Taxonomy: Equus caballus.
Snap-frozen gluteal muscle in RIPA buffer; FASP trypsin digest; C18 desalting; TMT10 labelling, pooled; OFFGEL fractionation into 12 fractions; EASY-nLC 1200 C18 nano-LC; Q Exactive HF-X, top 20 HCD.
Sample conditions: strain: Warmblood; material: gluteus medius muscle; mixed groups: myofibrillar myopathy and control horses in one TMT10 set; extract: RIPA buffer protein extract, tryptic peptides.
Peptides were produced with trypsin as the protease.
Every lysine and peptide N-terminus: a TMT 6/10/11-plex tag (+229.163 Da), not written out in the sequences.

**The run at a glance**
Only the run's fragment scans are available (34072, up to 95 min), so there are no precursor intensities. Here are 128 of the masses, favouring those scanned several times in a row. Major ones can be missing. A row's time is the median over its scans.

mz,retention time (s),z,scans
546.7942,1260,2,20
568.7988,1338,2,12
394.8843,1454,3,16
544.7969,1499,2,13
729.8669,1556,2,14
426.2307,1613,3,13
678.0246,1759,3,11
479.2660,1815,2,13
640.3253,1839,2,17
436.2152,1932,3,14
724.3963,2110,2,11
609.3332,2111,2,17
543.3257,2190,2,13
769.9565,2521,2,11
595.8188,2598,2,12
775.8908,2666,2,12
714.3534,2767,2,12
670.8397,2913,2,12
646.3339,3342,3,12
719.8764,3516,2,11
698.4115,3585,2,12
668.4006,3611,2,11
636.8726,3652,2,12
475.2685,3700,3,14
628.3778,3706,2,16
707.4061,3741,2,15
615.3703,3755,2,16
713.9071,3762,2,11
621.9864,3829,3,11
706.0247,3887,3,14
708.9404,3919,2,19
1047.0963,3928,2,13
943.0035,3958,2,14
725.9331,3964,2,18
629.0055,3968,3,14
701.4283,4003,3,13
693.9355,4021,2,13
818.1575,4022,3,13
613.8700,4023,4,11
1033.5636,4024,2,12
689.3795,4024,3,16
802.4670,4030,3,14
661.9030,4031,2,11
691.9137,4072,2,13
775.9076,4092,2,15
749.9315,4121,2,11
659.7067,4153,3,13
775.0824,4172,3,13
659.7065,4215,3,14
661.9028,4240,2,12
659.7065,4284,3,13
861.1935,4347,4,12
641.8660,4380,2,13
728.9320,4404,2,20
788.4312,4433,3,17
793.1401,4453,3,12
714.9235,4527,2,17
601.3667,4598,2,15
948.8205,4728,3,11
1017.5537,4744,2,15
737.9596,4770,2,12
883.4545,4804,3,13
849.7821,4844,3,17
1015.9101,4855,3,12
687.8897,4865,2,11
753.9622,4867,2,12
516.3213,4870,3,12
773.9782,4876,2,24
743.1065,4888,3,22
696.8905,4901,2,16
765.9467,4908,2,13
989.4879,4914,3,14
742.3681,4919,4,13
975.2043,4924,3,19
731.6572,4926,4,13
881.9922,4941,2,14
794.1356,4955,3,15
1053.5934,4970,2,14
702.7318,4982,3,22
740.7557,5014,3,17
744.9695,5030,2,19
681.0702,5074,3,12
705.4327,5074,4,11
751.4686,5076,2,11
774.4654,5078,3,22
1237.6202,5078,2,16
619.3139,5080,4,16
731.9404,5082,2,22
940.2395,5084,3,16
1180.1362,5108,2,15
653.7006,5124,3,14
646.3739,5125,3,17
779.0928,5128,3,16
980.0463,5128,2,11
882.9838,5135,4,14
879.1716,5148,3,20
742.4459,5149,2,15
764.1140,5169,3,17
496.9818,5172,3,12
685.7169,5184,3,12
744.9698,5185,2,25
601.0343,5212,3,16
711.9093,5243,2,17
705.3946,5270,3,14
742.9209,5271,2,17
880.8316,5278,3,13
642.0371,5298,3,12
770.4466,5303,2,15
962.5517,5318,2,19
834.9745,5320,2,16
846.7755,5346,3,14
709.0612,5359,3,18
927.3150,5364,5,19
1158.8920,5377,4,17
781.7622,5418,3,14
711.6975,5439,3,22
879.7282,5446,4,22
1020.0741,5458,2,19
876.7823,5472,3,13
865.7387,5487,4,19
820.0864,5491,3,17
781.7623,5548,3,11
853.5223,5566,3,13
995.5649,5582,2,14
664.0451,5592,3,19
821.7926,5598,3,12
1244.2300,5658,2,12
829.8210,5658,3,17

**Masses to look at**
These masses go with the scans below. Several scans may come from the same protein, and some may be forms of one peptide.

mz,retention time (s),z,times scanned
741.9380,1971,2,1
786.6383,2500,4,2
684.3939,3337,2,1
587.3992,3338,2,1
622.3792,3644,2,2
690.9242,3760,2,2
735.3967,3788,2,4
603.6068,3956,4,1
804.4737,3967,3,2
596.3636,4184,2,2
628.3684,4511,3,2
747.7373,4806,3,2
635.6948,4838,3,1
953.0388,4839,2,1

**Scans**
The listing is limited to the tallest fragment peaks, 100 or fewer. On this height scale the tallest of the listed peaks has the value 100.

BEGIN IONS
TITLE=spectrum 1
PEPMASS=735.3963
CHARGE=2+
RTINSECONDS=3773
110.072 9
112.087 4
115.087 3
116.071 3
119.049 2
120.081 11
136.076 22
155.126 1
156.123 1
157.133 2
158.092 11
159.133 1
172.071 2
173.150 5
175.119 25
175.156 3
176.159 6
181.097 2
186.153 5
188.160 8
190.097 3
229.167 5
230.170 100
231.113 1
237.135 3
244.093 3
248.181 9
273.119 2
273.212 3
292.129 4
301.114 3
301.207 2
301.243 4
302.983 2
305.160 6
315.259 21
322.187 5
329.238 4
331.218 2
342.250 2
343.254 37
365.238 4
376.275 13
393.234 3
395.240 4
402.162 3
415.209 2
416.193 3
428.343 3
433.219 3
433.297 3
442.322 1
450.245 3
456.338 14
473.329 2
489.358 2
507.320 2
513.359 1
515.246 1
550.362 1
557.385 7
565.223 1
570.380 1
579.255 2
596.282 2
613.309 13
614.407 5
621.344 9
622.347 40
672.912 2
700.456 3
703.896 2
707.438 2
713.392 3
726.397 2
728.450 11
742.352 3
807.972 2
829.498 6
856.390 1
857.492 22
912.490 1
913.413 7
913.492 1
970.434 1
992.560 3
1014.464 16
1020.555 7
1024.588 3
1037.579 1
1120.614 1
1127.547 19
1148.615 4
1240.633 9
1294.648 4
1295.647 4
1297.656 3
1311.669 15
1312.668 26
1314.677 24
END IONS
Peaks accounted for: 175.119 (y1 +R), 322.187 (y2 +F), 450.245 (y3 +Q), 613.309 (y4 +Y), 742.352 (y5 +E), 856.390 (y6 +N), 913.413 (y7 +G), 1014.464 (y8 +T), 1127.547 (y9 +I), 343.254 (b1 +L), 456.338 (b2 +I), 557.385 (b3 +T), 614.407 (b4 +G), 728.450 (b5 +N), 857.492 (b6 +E), 1020.555 (b7 +Y), 1148.615 (b8 +Q), 158.092 (y1-NH3), 305.160 (y2-NH3), 433.219 (y3-NH3), 596.282 (y4-NH3), 315.259 (a1), 428.343 (a2), 700.456 (a5), 829.498 (a6), 992.560 (a7), 1120.614 (a8), 726.397 (p-H2O^2+), 172.071 (internal GN), 244.093 (internal NE), 273.119 (internal TGN), 292.129 (internal YQ), 301.114 (internal GNE), 402.162 (internal TGNE), 112.087 (immonium R-NH3), 120.081 (immonium F), 136.076 (immonium Y), 230.170 (cleaved tag)
Top candidate: LITGNEYQFR
Certainty: 0.99
Source protein: Titin (TTN, A0A9L0SSX3)

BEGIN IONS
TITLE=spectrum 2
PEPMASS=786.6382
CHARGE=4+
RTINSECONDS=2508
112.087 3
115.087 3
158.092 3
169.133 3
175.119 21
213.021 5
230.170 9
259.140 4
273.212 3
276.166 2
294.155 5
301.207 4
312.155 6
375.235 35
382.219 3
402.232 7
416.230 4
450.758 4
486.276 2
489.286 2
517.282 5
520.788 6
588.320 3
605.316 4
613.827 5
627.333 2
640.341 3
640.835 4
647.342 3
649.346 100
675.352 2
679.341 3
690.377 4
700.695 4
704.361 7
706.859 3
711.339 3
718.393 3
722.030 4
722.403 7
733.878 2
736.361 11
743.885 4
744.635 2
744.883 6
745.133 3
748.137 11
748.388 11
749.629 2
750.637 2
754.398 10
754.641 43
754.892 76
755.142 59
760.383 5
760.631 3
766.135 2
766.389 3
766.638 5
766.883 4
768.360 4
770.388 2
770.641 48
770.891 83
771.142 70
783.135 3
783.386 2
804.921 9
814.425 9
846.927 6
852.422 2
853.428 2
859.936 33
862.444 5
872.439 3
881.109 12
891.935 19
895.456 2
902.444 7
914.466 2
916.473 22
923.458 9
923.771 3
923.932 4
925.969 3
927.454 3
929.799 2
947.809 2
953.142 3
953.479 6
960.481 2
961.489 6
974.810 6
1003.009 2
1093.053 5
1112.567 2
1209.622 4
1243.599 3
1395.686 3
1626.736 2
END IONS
Peaks accounted for: 175.119 (y1 +R), 276.166 (y2 +T), 375.235 (y3 +V), 690.377 (y6 +VTD), 916.473 (y8 +PE), 613.827 (y11^2+ +PGR), 649.346 (y12^2+ +A), 706.859 (y13^2+ +D), 804.921 (y15^2+ +PV), 925.969 (y17^2+ +QN), 961.489 (y18^2+ +A), 301.207 (b1 +A), 517.282 (b3 +SE), 588.320 (b4 +A), 675.352 (b5 +S), 416.230 (b6^2+ +R), 711.339 (b11^2+), 768.360 (b12^2+ +N), 923.932 (b15^2+ +PVD), 923.771 (b24^3+), 158.092 (y1-NH3), 259.140 (y2-NH3), 1112.567 (y10-NH3), 1209.622 (y11-NH3), 605.316 (y11-NH3^2+), 640.341 (y12-H2O^2+), 640.835 (y12-NH3^2+), 1395.686 (y13-NH3), 853.428 (y16-NH3^2+), 814.425 (b6-NH3), 273.212 (a1), 489.286 (a3), 770.641 (p-CH4SO^4+), 312.155 (internal PVD), 382.219 (internal APGR), 112.087 (immonium R-NH3), 230.170 (cleaved tag), 770.891 (p-CH4SO^4+ M+1), 771.142 (p-CH4SO^4+ M+2)
Top candidate: ASEASRPM[Oxidation]M[Oxidation]AQNPVDAPGRPEVTDVTR
Certainty: 0.99
Source protein: Titin (TTN, A0A9L0SSX3)

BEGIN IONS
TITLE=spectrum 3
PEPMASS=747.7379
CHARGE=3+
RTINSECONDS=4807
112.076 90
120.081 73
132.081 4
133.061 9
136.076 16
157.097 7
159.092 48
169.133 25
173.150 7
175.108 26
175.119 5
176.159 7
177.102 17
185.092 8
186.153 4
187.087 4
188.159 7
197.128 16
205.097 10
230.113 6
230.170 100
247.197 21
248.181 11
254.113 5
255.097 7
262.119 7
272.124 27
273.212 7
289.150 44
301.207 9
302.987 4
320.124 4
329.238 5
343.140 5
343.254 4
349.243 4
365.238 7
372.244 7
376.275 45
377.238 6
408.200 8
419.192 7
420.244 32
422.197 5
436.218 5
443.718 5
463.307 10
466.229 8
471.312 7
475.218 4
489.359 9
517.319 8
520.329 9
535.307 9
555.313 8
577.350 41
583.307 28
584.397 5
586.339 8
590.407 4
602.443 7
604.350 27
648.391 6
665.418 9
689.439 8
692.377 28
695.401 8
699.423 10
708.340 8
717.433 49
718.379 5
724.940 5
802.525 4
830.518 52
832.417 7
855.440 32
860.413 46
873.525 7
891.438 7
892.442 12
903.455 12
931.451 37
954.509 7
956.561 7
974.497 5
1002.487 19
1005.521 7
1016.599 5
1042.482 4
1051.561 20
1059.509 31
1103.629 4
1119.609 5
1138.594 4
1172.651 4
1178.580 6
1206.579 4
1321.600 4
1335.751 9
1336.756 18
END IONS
Peaks accounted for: 376.275 (y1 +K), 463.307 (y2 +S), 520.329 (y3 +G), 577.350 (y4 +G), 692.377 (y5 +D), 855.440 (y6 +Y), 954.509 (y7 +V), 1051.561 (y8 +P), 1138.594 (y9 +S), 517.319 (b3 +STV), 604.350 (b4 +S), 717.433 (b5 +L), 830.518 (b6 +I), 1016.599 (b7 +W), 1103.629 (b8 +S), 586.339 (b4-H2O), 699.423 (b5-H2O), 1172.651 (b9-H2O), 689.439 (a5), 802.525 (a6), 254.113 (internal SSP-H2O), 272.124 (internal SSP), 475.218 (internal PVYD), 136.076 (immonium Y), 159.092 (immonium W), 230.170 (cleaved tag)
Top candidate: STVSLIWSSPVYDGGSK
Certainty: 0.99
Source protein: Titin (TTN, A0A9L0SSX3)

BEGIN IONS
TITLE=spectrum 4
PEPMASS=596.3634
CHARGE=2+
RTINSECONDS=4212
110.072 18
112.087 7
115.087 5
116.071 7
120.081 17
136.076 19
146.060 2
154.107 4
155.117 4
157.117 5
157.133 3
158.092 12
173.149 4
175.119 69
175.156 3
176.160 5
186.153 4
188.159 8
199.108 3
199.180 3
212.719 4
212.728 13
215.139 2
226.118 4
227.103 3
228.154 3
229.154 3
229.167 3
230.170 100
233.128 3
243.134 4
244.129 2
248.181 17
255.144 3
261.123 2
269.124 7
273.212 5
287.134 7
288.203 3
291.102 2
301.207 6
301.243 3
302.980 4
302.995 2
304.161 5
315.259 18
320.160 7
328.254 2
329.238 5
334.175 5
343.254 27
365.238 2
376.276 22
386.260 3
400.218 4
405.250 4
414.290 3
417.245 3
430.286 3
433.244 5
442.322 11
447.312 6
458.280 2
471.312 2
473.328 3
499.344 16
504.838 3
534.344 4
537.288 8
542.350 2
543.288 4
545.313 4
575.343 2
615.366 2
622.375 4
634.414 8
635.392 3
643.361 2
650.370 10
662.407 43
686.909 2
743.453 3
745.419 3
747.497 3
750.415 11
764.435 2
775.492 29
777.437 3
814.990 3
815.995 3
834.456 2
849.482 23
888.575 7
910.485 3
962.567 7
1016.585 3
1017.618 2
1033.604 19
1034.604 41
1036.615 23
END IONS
Peaks accounted for: 175.119 (y1 +R), 304.161 (y2 +E), 417.245 (y3 +I), 750.415 (y6 +GYI), 849.482 (y7 +V), 343.254 (b1 +I), 442.322 (b2 +V), 499.344 (b3 +G), 662.407 (b4 +Y), 775.492 (b5 +I), 888.575 (b6 +I), 1017.618 (b7 +E), 158.092 (y1-NH3), 287.134 (y2-NH3), 400.218 (y3-NH3), 315.259 (a1), 634.414 (a4), 747.497 (a5), 320.160 (internal VGY), 334.175 (internal GYI), 433.244 (internal VGYI), 112.087 (immonium R-NH3), 136.076 (immonium Y), 230.170 (cleaved tag)
Top candidate: IVGYIIER
Certainty: 0.99
Source protein: Titin (TTN, A0A9L0SSX3)

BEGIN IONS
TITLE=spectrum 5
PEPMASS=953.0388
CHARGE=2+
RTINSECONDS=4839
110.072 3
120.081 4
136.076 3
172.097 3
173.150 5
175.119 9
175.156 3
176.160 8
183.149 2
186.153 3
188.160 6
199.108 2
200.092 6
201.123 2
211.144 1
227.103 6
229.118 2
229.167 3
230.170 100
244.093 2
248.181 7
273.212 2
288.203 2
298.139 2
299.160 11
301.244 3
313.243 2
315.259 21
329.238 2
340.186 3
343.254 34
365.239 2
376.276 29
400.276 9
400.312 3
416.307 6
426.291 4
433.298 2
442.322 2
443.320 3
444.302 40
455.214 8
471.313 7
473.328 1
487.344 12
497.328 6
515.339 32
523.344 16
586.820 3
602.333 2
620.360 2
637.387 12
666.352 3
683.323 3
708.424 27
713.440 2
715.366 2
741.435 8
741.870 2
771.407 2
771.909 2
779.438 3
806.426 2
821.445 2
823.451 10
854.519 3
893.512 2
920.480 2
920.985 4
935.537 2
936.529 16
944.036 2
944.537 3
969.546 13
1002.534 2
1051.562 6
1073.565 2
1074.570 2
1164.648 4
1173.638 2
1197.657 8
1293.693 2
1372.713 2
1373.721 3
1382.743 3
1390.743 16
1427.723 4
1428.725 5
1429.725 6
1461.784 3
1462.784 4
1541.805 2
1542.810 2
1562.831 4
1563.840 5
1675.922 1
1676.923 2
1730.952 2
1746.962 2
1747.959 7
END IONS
Peaks accounted for: 376.276 (y1 +K), 523.344 (y2 +F), 637.387 (y3 +N), 708.424 (y4 +A), 823.451 (y5 +D), 936.529 (y6 +I), 1051.562 (y7 +D), 1164.648 (y8 +L), 1293.693 (y9 +E), 1390.743 (y10 +P), 1461.784 (y11 +A), 1562.831 (y12 +T), 343.254 (b1 +L), 444.302 (b2 +T), 515.339 (b3 +A), 741.435 (b5 +PE), 854.519 (b6 +L), 969.546 (b7 +D), 1197.657 (b9 +ID), 1382.743 (b11 +AN), 620.360 (y3-NH3), 806.426 (y5-NH3), 1373.721 (y10-NH3), 426.291 (b2-H2O), 497.328 (b3-H2O), 315.259 (a1), 416.307 (a2), 487.344 (a3), 713.440 (a5), 944.036 (p-H2O^2+), 199.108 (internal PE-CO), 201.123 (internal LD-CO), 227.103 (internal PE), 229.118 (internal LD), 298.139 (internal APE), 340.186 (internal PEL), 455.214 (internal PELD), 683.323 (internal PELDID), 120.081 (immonium F), 230.170 (cleaved tag), 944.537 (p-H2O^2+ M+1), 1462.784 (y11 M+1), 1563.840 (y12 M+1)
Top candidate: LTAPELDIDANFK
Certainty: 0.99
Source protein: Titin (TTN, A0A9L0SSX3)

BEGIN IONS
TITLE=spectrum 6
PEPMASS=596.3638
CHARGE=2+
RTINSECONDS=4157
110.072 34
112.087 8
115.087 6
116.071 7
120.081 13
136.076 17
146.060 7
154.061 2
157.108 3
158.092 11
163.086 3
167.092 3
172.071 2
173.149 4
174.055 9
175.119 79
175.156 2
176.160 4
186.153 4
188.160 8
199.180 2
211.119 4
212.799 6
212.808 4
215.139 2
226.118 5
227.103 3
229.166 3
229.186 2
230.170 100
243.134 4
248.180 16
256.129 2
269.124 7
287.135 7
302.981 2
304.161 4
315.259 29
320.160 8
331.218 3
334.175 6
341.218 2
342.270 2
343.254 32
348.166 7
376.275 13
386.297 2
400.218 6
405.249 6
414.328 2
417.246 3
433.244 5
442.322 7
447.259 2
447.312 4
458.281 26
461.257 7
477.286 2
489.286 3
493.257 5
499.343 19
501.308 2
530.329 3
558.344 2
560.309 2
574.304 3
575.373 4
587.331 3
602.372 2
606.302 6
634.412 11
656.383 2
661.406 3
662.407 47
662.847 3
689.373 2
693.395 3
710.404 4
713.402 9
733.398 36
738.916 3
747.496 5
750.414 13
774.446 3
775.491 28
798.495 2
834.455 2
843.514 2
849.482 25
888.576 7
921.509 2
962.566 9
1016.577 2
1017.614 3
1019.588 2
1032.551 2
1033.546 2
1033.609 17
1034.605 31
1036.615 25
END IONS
Same precursor as scan 4. Shared peaks include that scan's b5, b6, b7, y1, y2, y3, y6 and y7.
Peaks accounted for: 175.119 (y1 +R), 304.161 (y2 +E), 417.246 (y3 +I), 530.329 (y4 +I), 693.395 (y5 +Y), 750.414 (y6 +G), 849.482 (y7 +V), 343.254 (b1 +I), 442.322 (b2 +V), 499.343 (b3 +G), 662.407 (b4 +Y), 775.491 (b5 +I), 888.576 (b6 +I), 1017.614 (b7 +E), 157.108 (y1-H2O), 158.092 (y1-NH3), 287.135 (y2-NH3), 400.218 (y3-NH3), 315.259 (a1), 414.328 (a2), 634.412 (a4), 747.496 (a5), 215.139 (internal IE-CO), 243.134 (internal IE), 320.160 (internal VGY), 334.175 (internal GYI), 433.244 (internal VGYI), 447.259 (internal GYII), 112.087 (immonium R-NH3), 136.076 (immonium Y), 230.170 (cleaved tag)
Top candidate: IVGYIIER
Certainty: 0.99
Source protein: Titin (TTN, A0A9L0SSX3)

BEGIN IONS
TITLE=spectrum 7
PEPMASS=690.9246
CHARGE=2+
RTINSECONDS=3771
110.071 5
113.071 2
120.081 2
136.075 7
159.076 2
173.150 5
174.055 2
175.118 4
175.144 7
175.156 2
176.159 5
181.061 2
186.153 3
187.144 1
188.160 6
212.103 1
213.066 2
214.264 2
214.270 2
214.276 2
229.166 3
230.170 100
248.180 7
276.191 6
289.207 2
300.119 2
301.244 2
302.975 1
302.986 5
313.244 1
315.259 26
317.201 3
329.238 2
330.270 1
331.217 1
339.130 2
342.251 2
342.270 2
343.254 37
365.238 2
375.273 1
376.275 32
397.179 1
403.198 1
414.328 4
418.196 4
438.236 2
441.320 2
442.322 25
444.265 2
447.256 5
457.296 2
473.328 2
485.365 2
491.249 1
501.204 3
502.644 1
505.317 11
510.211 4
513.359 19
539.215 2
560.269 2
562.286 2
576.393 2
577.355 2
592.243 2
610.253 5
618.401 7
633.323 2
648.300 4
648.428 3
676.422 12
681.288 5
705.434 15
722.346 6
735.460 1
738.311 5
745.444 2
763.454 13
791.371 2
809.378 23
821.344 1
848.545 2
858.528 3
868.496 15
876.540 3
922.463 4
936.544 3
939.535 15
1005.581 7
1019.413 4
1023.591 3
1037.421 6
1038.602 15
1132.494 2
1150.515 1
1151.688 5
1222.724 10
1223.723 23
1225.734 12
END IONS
Peaks accounted for: 376.275 (y1 +K), 505.317 (y2 +E), 618.401 (y3 +I), 705.434 (y4 +S), 868.496 (y5 +Y), 939.535 (y6 +A), 1038.602 (y7 +V), 343.254 (b1 +I), 442.322 (b2 +V), 513.359 (b3 +A), 676.422 (b4 +Y), 763.454 (b5 +S), 876.540 (b6 +I), 1005.581 (b7 +E), 745.444 (b5-H2O), 858.528 (b6-H2O), 315.259 (a1), 414.328 (a2), 485.365 (a3), 648.428 (a4), 735.460 (a5), 848.545 (a6), 136.075 (immonium Y), 230.170 (cleaved tag)
Top candidate: IVAYSIEK
Certainty: 0.99
Source protein: Titin (TTN, A0A9L0SSX3)

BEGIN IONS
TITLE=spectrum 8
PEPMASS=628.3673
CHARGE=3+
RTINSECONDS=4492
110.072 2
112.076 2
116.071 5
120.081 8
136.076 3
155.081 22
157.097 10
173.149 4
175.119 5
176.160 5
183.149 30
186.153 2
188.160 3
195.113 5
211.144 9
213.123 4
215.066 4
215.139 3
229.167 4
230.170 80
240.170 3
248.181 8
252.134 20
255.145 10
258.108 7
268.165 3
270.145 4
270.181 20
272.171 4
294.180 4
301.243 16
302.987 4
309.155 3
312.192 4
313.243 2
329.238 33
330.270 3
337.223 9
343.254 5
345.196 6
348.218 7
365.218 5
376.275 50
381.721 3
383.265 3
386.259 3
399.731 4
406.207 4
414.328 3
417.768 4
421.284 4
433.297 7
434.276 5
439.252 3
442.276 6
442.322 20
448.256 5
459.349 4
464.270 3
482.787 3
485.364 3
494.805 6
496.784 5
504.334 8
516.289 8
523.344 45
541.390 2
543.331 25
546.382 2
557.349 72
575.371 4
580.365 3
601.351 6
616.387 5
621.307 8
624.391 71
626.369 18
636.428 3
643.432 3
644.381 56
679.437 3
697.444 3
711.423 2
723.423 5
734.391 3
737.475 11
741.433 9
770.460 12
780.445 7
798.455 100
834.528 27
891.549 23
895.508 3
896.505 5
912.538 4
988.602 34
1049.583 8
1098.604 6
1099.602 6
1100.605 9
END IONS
Peaks accounted for: 376.275 (y1 +K), 523.344 (y2 +F), 624.391 (y3 +T), 737.475 (y4 +I), 834.528 (y5 +P), 417.768 (y5^2+), 891.549 (y6 +G), 988.602 (y7 +P), 494.805 (y7^2+), 543.331 (y8^2+ +P), 329.238 (b1 +V), 442.322 (b2 +L), 557.349 (b3 +D), 644.381 (b4 +S), 741.433 (b5 +P), 798.455 (b6 +G), 895.508 (b7 +P), 1049.583 (b9 +PG), 626.369 (b4-H2O), 723.423 (b5-H2O), 780.445 (b6-H2O), 301.243 (a1), 414.328 (a2), 616.387 (a4), 770.460 (a6), 155.081 (internal PG), 183.149 (internal PI-CO), 195.113 (internal PP), 211.144 (internal PI), 215.139 (internal IT), 252.134 (internal PGP), 268.165 (internal GPI), 294.180 (internal PIT-H2O), 309.155 (internal GPPG), 312.192 (internal PIT), 365.218 (internal PGPI), 406.207 (internal PGPPG), 120.081 (immonium F), 230.170 (cleaved tag)
Top candidate: VLDSPGPPGPITFK
Certainty: 0.99
Source protein: Titin (TTN, A0A9L0SSX3)

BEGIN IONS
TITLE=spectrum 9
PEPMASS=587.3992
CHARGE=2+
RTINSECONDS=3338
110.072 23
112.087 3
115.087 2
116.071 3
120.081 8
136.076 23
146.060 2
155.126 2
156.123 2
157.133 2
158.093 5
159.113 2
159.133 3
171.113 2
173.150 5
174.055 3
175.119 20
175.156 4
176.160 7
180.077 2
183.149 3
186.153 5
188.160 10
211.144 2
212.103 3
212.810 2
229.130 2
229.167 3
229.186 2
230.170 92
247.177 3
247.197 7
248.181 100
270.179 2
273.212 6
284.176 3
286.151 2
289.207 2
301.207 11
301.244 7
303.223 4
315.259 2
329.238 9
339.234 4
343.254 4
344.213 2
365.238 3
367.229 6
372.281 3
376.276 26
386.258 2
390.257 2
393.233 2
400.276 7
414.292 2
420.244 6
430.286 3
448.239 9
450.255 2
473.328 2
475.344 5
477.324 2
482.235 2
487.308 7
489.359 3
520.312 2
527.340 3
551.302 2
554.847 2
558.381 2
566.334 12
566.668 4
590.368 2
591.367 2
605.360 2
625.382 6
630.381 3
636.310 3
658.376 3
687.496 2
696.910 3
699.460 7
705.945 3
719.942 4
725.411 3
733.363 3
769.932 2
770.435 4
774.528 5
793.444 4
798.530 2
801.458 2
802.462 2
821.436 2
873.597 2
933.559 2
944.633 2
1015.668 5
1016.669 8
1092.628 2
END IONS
Peaks accounted for: 376.276 (y1 +K), 475.344 (y2 +V), 687.496 (y4 +VL), 774.528 (y5 +S), 873.597 (y6 +V), 301.207 (b1 +A), 400.276 (b2 +V), 487.308 (b3 +S), 699.460 (b5 +VL), 798.530 (b6 +V), 273.212 (a1), 372.281 (a2), 230.170 (cleaved tag)
Top candidate: AVSVLVK
Certainty: 0.90
Source protein: Titin (TTN, A0A9L0SSX3)

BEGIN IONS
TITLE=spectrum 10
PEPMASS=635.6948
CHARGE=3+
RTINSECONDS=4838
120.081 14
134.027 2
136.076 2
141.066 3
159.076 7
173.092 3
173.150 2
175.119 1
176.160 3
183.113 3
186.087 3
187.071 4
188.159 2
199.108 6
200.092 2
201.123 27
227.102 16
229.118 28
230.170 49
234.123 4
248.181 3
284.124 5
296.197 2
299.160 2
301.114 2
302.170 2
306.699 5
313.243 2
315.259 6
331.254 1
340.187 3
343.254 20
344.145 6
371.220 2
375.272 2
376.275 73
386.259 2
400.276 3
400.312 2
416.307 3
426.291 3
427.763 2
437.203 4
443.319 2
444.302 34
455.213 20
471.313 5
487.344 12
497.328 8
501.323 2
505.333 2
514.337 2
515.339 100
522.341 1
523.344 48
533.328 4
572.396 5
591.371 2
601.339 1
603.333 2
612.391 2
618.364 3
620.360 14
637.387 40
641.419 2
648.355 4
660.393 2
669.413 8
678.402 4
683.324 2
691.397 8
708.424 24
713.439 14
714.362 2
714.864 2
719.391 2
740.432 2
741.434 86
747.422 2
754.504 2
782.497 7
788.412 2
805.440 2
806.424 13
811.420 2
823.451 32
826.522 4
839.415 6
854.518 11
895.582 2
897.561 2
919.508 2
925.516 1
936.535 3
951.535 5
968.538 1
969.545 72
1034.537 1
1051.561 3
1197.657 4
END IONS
Same neutral mass as scan 5, at another charge and at about the same time. The peaks in common include that scan's b9, y1, y2, y3, y4, y5, y6 and y7.
Peaks accounted for: 376.275 (y1 +K), 523.344 (y2 +F), 637.387 (y3 +N), 708.424 (y4 +A), 823.451 (y5 +D), 936.535 (y6 +I), 1051.561 (y7 +D), 343.254 (b1 +L), 444.302 (b2 +T), 515.339 (b3 +A), 612.391 (b4 +P), 741.434 (b5 +E), 854.518 (b6 +L), 969.545 (b7 +D), 1197.657 (b9 +ID), 505.333 (y2-H2O), 620.360 (y3-NH3), 691.397 (y4-NH3), 805.440 (y5-H2O), 806.424 (y5-NH3), 919.508 (y6-NH3), 1034.537 (y7-NH3), 426.291 (b2-H2O), 497.328 (b3-H2O), 951.535 (b7-H2O), 315.259 (a1), 416.307 (a2), 487.344 (a3), 713.439 (a5), 826.522 (a6), 159.076 (internal DA-CO), 173.092 (internal TA), 186.087 (internal AN), 187.071 (internal DA), 199.108 (internal PE-CO), 201.123 (internal LD-CO), 227.102 (internal PE), 229.118 (internal LD), 301.114 (internal DAN), 340.187 (internal PEL), 344.145 (internal DID), 455.213 (internal PELD), 683.324 (internal PELDID), 120.081 (immonium F), 230.170 (cleaved tag)
Top candidate: LTAPELDIDANFK
Certainty: 0.99
Source protein: Titin (TTN, A0A9L0SSX3)

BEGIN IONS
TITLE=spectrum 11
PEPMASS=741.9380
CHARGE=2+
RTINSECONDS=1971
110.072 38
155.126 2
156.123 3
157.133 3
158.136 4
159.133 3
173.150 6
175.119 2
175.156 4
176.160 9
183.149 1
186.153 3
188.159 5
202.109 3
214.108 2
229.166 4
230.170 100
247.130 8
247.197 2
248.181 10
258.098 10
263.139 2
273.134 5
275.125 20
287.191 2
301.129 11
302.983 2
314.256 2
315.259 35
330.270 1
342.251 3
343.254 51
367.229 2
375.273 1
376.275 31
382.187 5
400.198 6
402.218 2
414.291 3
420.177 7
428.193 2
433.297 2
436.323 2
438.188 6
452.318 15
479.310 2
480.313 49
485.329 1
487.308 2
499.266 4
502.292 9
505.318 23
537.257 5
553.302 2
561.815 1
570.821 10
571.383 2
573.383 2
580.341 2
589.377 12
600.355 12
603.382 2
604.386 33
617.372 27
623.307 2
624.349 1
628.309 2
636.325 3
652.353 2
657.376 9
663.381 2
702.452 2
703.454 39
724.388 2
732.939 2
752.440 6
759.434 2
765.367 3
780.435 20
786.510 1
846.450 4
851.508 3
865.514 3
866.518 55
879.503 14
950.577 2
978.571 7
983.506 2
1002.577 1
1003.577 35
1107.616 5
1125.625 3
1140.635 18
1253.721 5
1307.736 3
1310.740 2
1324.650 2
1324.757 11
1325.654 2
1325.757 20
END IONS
Peaks accounted for: 376.275 (y1 +K), 505.318 (y2 +E), 604.386 (y3 +V), 703.454 (y4 +V), 866.518 (y5 +Y), 1003.577 (y6 +H), 502.292 (y6^2+), 1140.635 (y7 +H), 570.821 (y7^2+), 343.254 (b1 +I), 480.313 (b2 +H), 617.372 (b3 +H), 780.435 (b4 +Y), 879.503 (b5 +V), 978.571 (b6 +V), 1107.616 (b7 +E), 487.308 (y2-H2O), 561.815 (y7-H2O^2+), 315.259 (a1), 452.318 (a2), 589.377 (a3), 752.440 (a4), 851.508 (a5), 950.577 (a6), 732.939 (p-H2O^2+), 247.130 (internal HH-CO), 263.139 (internal YV), 273.134 (internal HY-CO), 275.125 (internal HH), 301.129 (internal HY), 400.198 (internal HYV), 438.188 (internal HHY), 499.266 (internal HYVV), 537.257 (internal HHYV), 110.072 (immonium H), 230.170 (cleaved tag)
Top candidate: IHHYVVEK
Certainty: 0.99
Source protein: Titin (TTN, A0A9L0SSX3)

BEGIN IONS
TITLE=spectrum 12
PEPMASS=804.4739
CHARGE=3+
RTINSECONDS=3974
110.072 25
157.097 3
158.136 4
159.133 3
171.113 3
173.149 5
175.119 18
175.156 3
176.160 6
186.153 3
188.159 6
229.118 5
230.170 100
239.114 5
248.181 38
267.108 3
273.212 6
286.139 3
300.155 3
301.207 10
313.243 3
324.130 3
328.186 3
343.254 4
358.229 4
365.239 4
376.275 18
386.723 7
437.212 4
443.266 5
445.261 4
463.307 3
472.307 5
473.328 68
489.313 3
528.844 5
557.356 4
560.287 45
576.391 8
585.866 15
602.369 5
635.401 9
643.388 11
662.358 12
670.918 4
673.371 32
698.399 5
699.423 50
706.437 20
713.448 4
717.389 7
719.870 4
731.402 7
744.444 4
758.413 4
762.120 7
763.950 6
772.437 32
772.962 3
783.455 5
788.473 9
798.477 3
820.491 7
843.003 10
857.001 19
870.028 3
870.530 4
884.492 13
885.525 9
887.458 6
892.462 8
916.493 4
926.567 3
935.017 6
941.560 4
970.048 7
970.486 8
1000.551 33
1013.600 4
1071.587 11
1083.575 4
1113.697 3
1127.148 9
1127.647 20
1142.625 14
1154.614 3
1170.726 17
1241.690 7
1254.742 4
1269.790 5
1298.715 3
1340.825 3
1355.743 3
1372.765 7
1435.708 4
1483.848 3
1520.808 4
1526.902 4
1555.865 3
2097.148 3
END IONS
Peaks accounted for: 376.275 (y1 +K), 473.328 (y2 +P), 602.369 (y3 +E), 699.423 (y4 +P), 528.844 (y5^2+ +K), 1113.697 (y6 +G), 557.356 (y6^2+), 1170.726 (y7 +G), 585.866 (y7^2+), 1269.790 (y8 +V), 635.401 (y8^2+), 1340.825 (y9 +A), 670.918 (y9^2+), 706.437 (y10^2+ +A), 1526.902 (y11 +D), 763.950 (y11^2+), 820.491 (y12^2+ +L), 870.028 (y13^2+ +V), 926.567 (y14^2+ +L), 301.207 (b1 +A), 358.229 (b2 +G), 445.261 (b3 +S), 560.287 (b4 +D), 673.371 (b5 +L), 772.437 (b6 +V), 885.525 (b7 +L), 1000.551 (b8 +D), 1071.587 (b9 +A), 1142.625 (b10 +A), 1241.690 (b11 +V), 1298.715 (b12 +G), 1355.743 (b13 +G), 857.001 (b14^2+ +K), 970.048 (b16^2+ +PE), 273.212 (a1), 744.444 (a6), 798.477 (p-H2O^3+), 157.097 (internal VG), 171.113 (internal AV), 229.118 (internal DL), 300.155 (internal LDA), 328.186 (internal DLV), 472.307 (internal GGK), 230.170 (cleaved tag), 870.530 (y13^2+ M+1)
Top candidate: AGSDLVLDAAVGGKPEPK
Certainty: 0.99
Source protein: Titin (TTN, A0A9L0SSX3)

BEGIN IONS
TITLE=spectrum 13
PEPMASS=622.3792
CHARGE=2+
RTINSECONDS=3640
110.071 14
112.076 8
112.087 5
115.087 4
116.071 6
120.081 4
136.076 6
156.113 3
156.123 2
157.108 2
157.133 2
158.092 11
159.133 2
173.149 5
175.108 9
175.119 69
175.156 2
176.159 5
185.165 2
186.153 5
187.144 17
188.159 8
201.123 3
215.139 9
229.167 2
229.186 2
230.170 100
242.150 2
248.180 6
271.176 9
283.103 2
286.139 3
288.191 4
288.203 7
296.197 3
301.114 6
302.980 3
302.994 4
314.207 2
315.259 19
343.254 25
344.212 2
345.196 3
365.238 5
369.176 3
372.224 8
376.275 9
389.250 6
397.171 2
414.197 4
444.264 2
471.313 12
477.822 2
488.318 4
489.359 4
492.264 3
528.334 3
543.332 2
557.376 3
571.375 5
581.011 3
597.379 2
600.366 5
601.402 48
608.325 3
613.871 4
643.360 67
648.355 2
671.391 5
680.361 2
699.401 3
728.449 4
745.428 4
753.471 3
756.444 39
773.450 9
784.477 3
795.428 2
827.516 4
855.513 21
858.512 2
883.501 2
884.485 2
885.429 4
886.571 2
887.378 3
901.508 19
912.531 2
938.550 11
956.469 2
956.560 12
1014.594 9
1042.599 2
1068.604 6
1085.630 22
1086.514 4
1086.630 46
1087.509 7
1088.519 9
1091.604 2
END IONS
Peaks accounted for: 175.119 (y1 +R), 288.203 (y2 +I), 389.250 (y3 +T), 488.318 (y4 +V), 601.402 (y5 +L), 773.450 (y7 +GD), 901.508 (y8 +Q), 343.254 (b1 +L), 471.313 (b2 +Q), 528.334 (b3 +G), 643.360 (b4 +D), 756.444 (b5 +L), 855.513 (b6 +V), 956.560 (b7 +T), 157.108 (y1-H2O), 158.092 (y1-NH3), 271.176 (y2-NH3), 372.224 (y3-NH3), 699.401 (y6-NH3), 883.501 (y8-H2O), 884.485 (y8-NH3), 938.550 (b7-H2O), 315.259 (a1), 728.449 (a5), 827.516 (a6), 613.871 (p-NH3^2+), 187.144 (internal TI-CO), 201.123 (internal VT), 215.139 (internal TI), 286.139 (internal GDL), 296.197 (internal LVT-H2O), 301.114 (internal QGD), 314.207 (internal LVT), 414.197 (internal QGDL), 112.087 (immonium R-NH3), 230.170 (cleaved tag)
Top candidate: LQGDLVTIR
Certainty: 0.99
Source protein: Titin (TTN, A0A9L0SSX3)

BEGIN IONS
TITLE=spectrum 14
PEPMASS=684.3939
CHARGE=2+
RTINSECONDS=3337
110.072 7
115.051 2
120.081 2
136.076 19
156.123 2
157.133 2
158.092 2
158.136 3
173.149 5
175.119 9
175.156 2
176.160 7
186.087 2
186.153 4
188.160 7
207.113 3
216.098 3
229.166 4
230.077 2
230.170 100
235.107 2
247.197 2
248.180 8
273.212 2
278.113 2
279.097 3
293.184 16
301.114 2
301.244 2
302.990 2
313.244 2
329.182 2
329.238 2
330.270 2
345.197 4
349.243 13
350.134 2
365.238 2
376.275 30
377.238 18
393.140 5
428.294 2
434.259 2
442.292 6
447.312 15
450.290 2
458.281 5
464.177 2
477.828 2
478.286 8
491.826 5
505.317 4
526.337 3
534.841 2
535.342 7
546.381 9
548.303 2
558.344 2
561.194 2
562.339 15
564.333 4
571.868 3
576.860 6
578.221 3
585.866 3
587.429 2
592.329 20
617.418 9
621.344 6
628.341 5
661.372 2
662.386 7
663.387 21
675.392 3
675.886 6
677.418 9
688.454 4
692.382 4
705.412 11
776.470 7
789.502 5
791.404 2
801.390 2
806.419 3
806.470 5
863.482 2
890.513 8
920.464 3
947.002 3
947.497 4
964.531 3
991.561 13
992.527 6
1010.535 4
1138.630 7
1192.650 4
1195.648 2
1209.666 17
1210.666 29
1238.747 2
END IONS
Peaks accounted for: 376.275 (y1 +K), 505.317 (y2 +E), 562.339 (y3 +G), 663.387 (y4 +T), 776.470 (y5 +I), 890.513 (y6 +N), 991.561 (y7 +T), 377.238 (b1 +F), 478.286 (b2 +T), 592.329 (b3 +N), 705.412 (b4 +I), 863.482 (b6 +TG), 992.527 (b7 +E), 349.243 (a1), 450.290 (a2), 564.333 (a3), 677.418 (a4), 964.531 (a7), 675.392 (p-H2O^2+), 675.886 (p-NH3^2+), 329.182 (internal TNI), 120.081 (immonium F), 230.170 (cleaved tag)
Top candidate: FTNITGEK
Certainty: 0.99
Source protein: Titin (TTN, A0A9L0SSX3)

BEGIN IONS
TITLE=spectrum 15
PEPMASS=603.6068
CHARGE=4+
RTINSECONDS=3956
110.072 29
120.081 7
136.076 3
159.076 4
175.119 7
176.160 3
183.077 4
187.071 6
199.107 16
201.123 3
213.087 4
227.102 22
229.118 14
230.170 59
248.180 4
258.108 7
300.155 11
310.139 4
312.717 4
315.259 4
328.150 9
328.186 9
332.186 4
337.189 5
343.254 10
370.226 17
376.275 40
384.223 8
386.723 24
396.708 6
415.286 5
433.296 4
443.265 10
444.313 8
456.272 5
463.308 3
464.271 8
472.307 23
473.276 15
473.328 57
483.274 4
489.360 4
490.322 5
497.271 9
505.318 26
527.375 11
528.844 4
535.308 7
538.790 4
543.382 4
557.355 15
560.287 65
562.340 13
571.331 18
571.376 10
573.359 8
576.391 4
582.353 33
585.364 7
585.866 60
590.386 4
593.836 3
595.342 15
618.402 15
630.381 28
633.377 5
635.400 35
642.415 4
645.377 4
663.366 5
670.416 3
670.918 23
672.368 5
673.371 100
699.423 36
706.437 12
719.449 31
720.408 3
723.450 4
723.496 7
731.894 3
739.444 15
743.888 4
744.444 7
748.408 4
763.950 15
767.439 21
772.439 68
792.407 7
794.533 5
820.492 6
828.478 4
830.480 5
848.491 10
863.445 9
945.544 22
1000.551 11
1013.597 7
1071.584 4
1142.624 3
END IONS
Same neutral mass as scan 12, at another charge and at about the same time. Recurring here: that scan's y5^2+, y6^2+, y7^2+, y8^2+, y9^2+, y10^2+, y11^2+ and y12^2+.
Peaks accounted for: 376.275 (y1 +K), 473.328 (y2 +P), 699.423 (y4 +PE), 528.844 (y5^2+ +K), 557.355 (y6^2+ +G), 585.866 (y7^2+ +G), 635.400 (y8^2+ +V), 670.918 (y9^2+ +A), 706.437 (y10^2+ +A), 763.950 (y11^2+ +D), 820.492 (y12^2+ +L), 560.287 (b4), 673.371 (b5 +L), 772.439 (b6 +V), 1000.551 (b8 +LD), 1071.584 (b9 +A), 1142.624 (b10 +A), 848.491 (b14-NH3^2+), 645.377 (a5), 744.444 (a6), 159.076 (internal DA-CO), 187.071 (internal DA), 199.107 (internal PE-CO), 201.123 (internal DL-CO), 227.102 (internal PE), 229.118 (internal DL), 258.108 (internal DAA), 300.155 (internal LDA), 328.186 (internal DLV), 415.286 (internal GK), 472.307 (internal GGK), 571.376 (internal VGGK), 230.170 (cleaved tag)
Top candidate: AGSDLVLDAAVGGKPEPK
Certainty: 0.99
Source protein: Titin (TTN, A0A9L0SSX3)
Likely also present: SAFQEALNSAGEK [z=3] - 505.318 (y2), 535.308 (b3), 562.340 (y3), 633.377 (y4), 663.366 (b4), 720.408 (y5), 792.407 (b5), 863.445 (b6)

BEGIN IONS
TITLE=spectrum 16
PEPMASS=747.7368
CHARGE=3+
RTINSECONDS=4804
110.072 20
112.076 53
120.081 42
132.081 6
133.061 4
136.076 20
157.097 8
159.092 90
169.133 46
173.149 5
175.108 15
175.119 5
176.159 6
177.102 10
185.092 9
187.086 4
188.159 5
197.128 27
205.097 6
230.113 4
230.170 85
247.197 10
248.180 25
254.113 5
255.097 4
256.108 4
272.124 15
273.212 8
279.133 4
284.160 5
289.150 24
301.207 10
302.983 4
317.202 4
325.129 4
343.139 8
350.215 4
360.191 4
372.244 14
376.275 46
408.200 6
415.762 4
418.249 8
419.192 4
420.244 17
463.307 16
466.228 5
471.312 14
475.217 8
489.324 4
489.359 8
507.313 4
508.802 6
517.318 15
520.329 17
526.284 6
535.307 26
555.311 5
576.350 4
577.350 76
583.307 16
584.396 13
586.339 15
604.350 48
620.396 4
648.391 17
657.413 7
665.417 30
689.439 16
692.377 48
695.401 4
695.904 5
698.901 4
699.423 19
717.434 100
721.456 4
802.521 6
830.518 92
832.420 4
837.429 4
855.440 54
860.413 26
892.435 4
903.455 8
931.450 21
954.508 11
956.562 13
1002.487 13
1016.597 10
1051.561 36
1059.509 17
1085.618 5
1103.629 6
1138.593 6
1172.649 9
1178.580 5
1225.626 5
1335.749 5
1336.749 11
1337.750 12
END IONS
Same precursor as scan 3 and at about the same time. Recurring here: scan 3's y2, y3, y4, y5, y6, y7, y8 and y9.
Peaks accounted for: 376.275 (y1 +K), 463.307 (y2 +S), 520.329 (y3 +G), 577.350 (y4 +G), 692.377 (y5 +D), 855.440 (y6 +Y), 954.508 (y7 +V), 1051.561 (y8 +P), 526.284 (y8^2+), 1138.593 (y9 +S), 1225.626 (y10 +S), 317.202 (b1 +S), 418.249 (b2 +T), 517.318 (b3 +V), 604.350 (b4 +S), 717.434 (b5 +L), 830.518 (b6 +I), 1016.597 (b7 +W), 1103.629 (b8 +S), 837.429 (y6-H2O), 586.339 (b4-H2O), 699.423 (b5-H2O), 1085.618 (b8-H2O), 1172.649 (b9-H2O), 489.324 (a3), 689.439 (a5), 802.521 (a6), 157.097 (internal SP-CO), 169.133 (internal PV-CO), 185.092 (internal SP), 197.128 (internal PV), 254.113 (internal SSP-H2O), 272.124 (internal SSP), 284.160 (internal SPV), 360.191 (internal PVY), 475.217 (internal PVYD), 136.076 (immonium Y), 159.092 (immonium W), 230.170 (cleaved tag)
Top candidate: STVSLIWSSPVYDGGSK
Certainty: 0.99
Source protein: Titin (TTN, A0A9L0SSX3)

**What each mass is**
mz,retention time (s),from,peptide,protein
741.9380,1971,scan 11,IHHYVVEK,TTN
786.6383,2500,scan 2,ASEASRPM[Oxidation]M[Oxidation]AQNPVDAPGRPEVTDVTR,TTN
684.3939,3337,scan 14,FTNITGEK,TTN
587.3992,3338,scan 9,AVSVLVK,TTN
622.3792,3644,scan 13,LQGDLVTIR,TTN
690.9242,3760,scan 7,IVAYSIEK,TTN
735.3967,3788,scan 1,LITGNEYQFR,TTN
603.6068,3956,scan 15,AGSDLVLDAAVGGKPEPK,TTN
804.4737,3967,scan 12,AGSDLVLDAAVGGKPEPK,TTN
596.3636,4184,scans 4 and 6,IVGYIIER,TTN
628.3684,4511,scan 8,VLDSPGPPGPITFK,TTN
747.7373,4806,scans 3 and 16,STVSLIWSSPVYDGGSK,TTN
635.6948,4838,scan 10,LTAPELDIDANFK,TTN
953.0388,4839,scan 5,LTAPELDIDANFK,TTN

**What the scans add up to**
- Scans 1, 2, 3, 4, 5, 6, 7, 8, 9, 10, 11, 12, 13, 14, 15 and 16: 12 peptides of Titin (TTN, A0A9L0SSX3). These scans cover residues 27818-27825, 27993-28000, 28048-28057, 28284-28296, 28377-28390, 28412-28419, 28858-28909, 28984-29010 and 29062-29068 of its 33401 residues.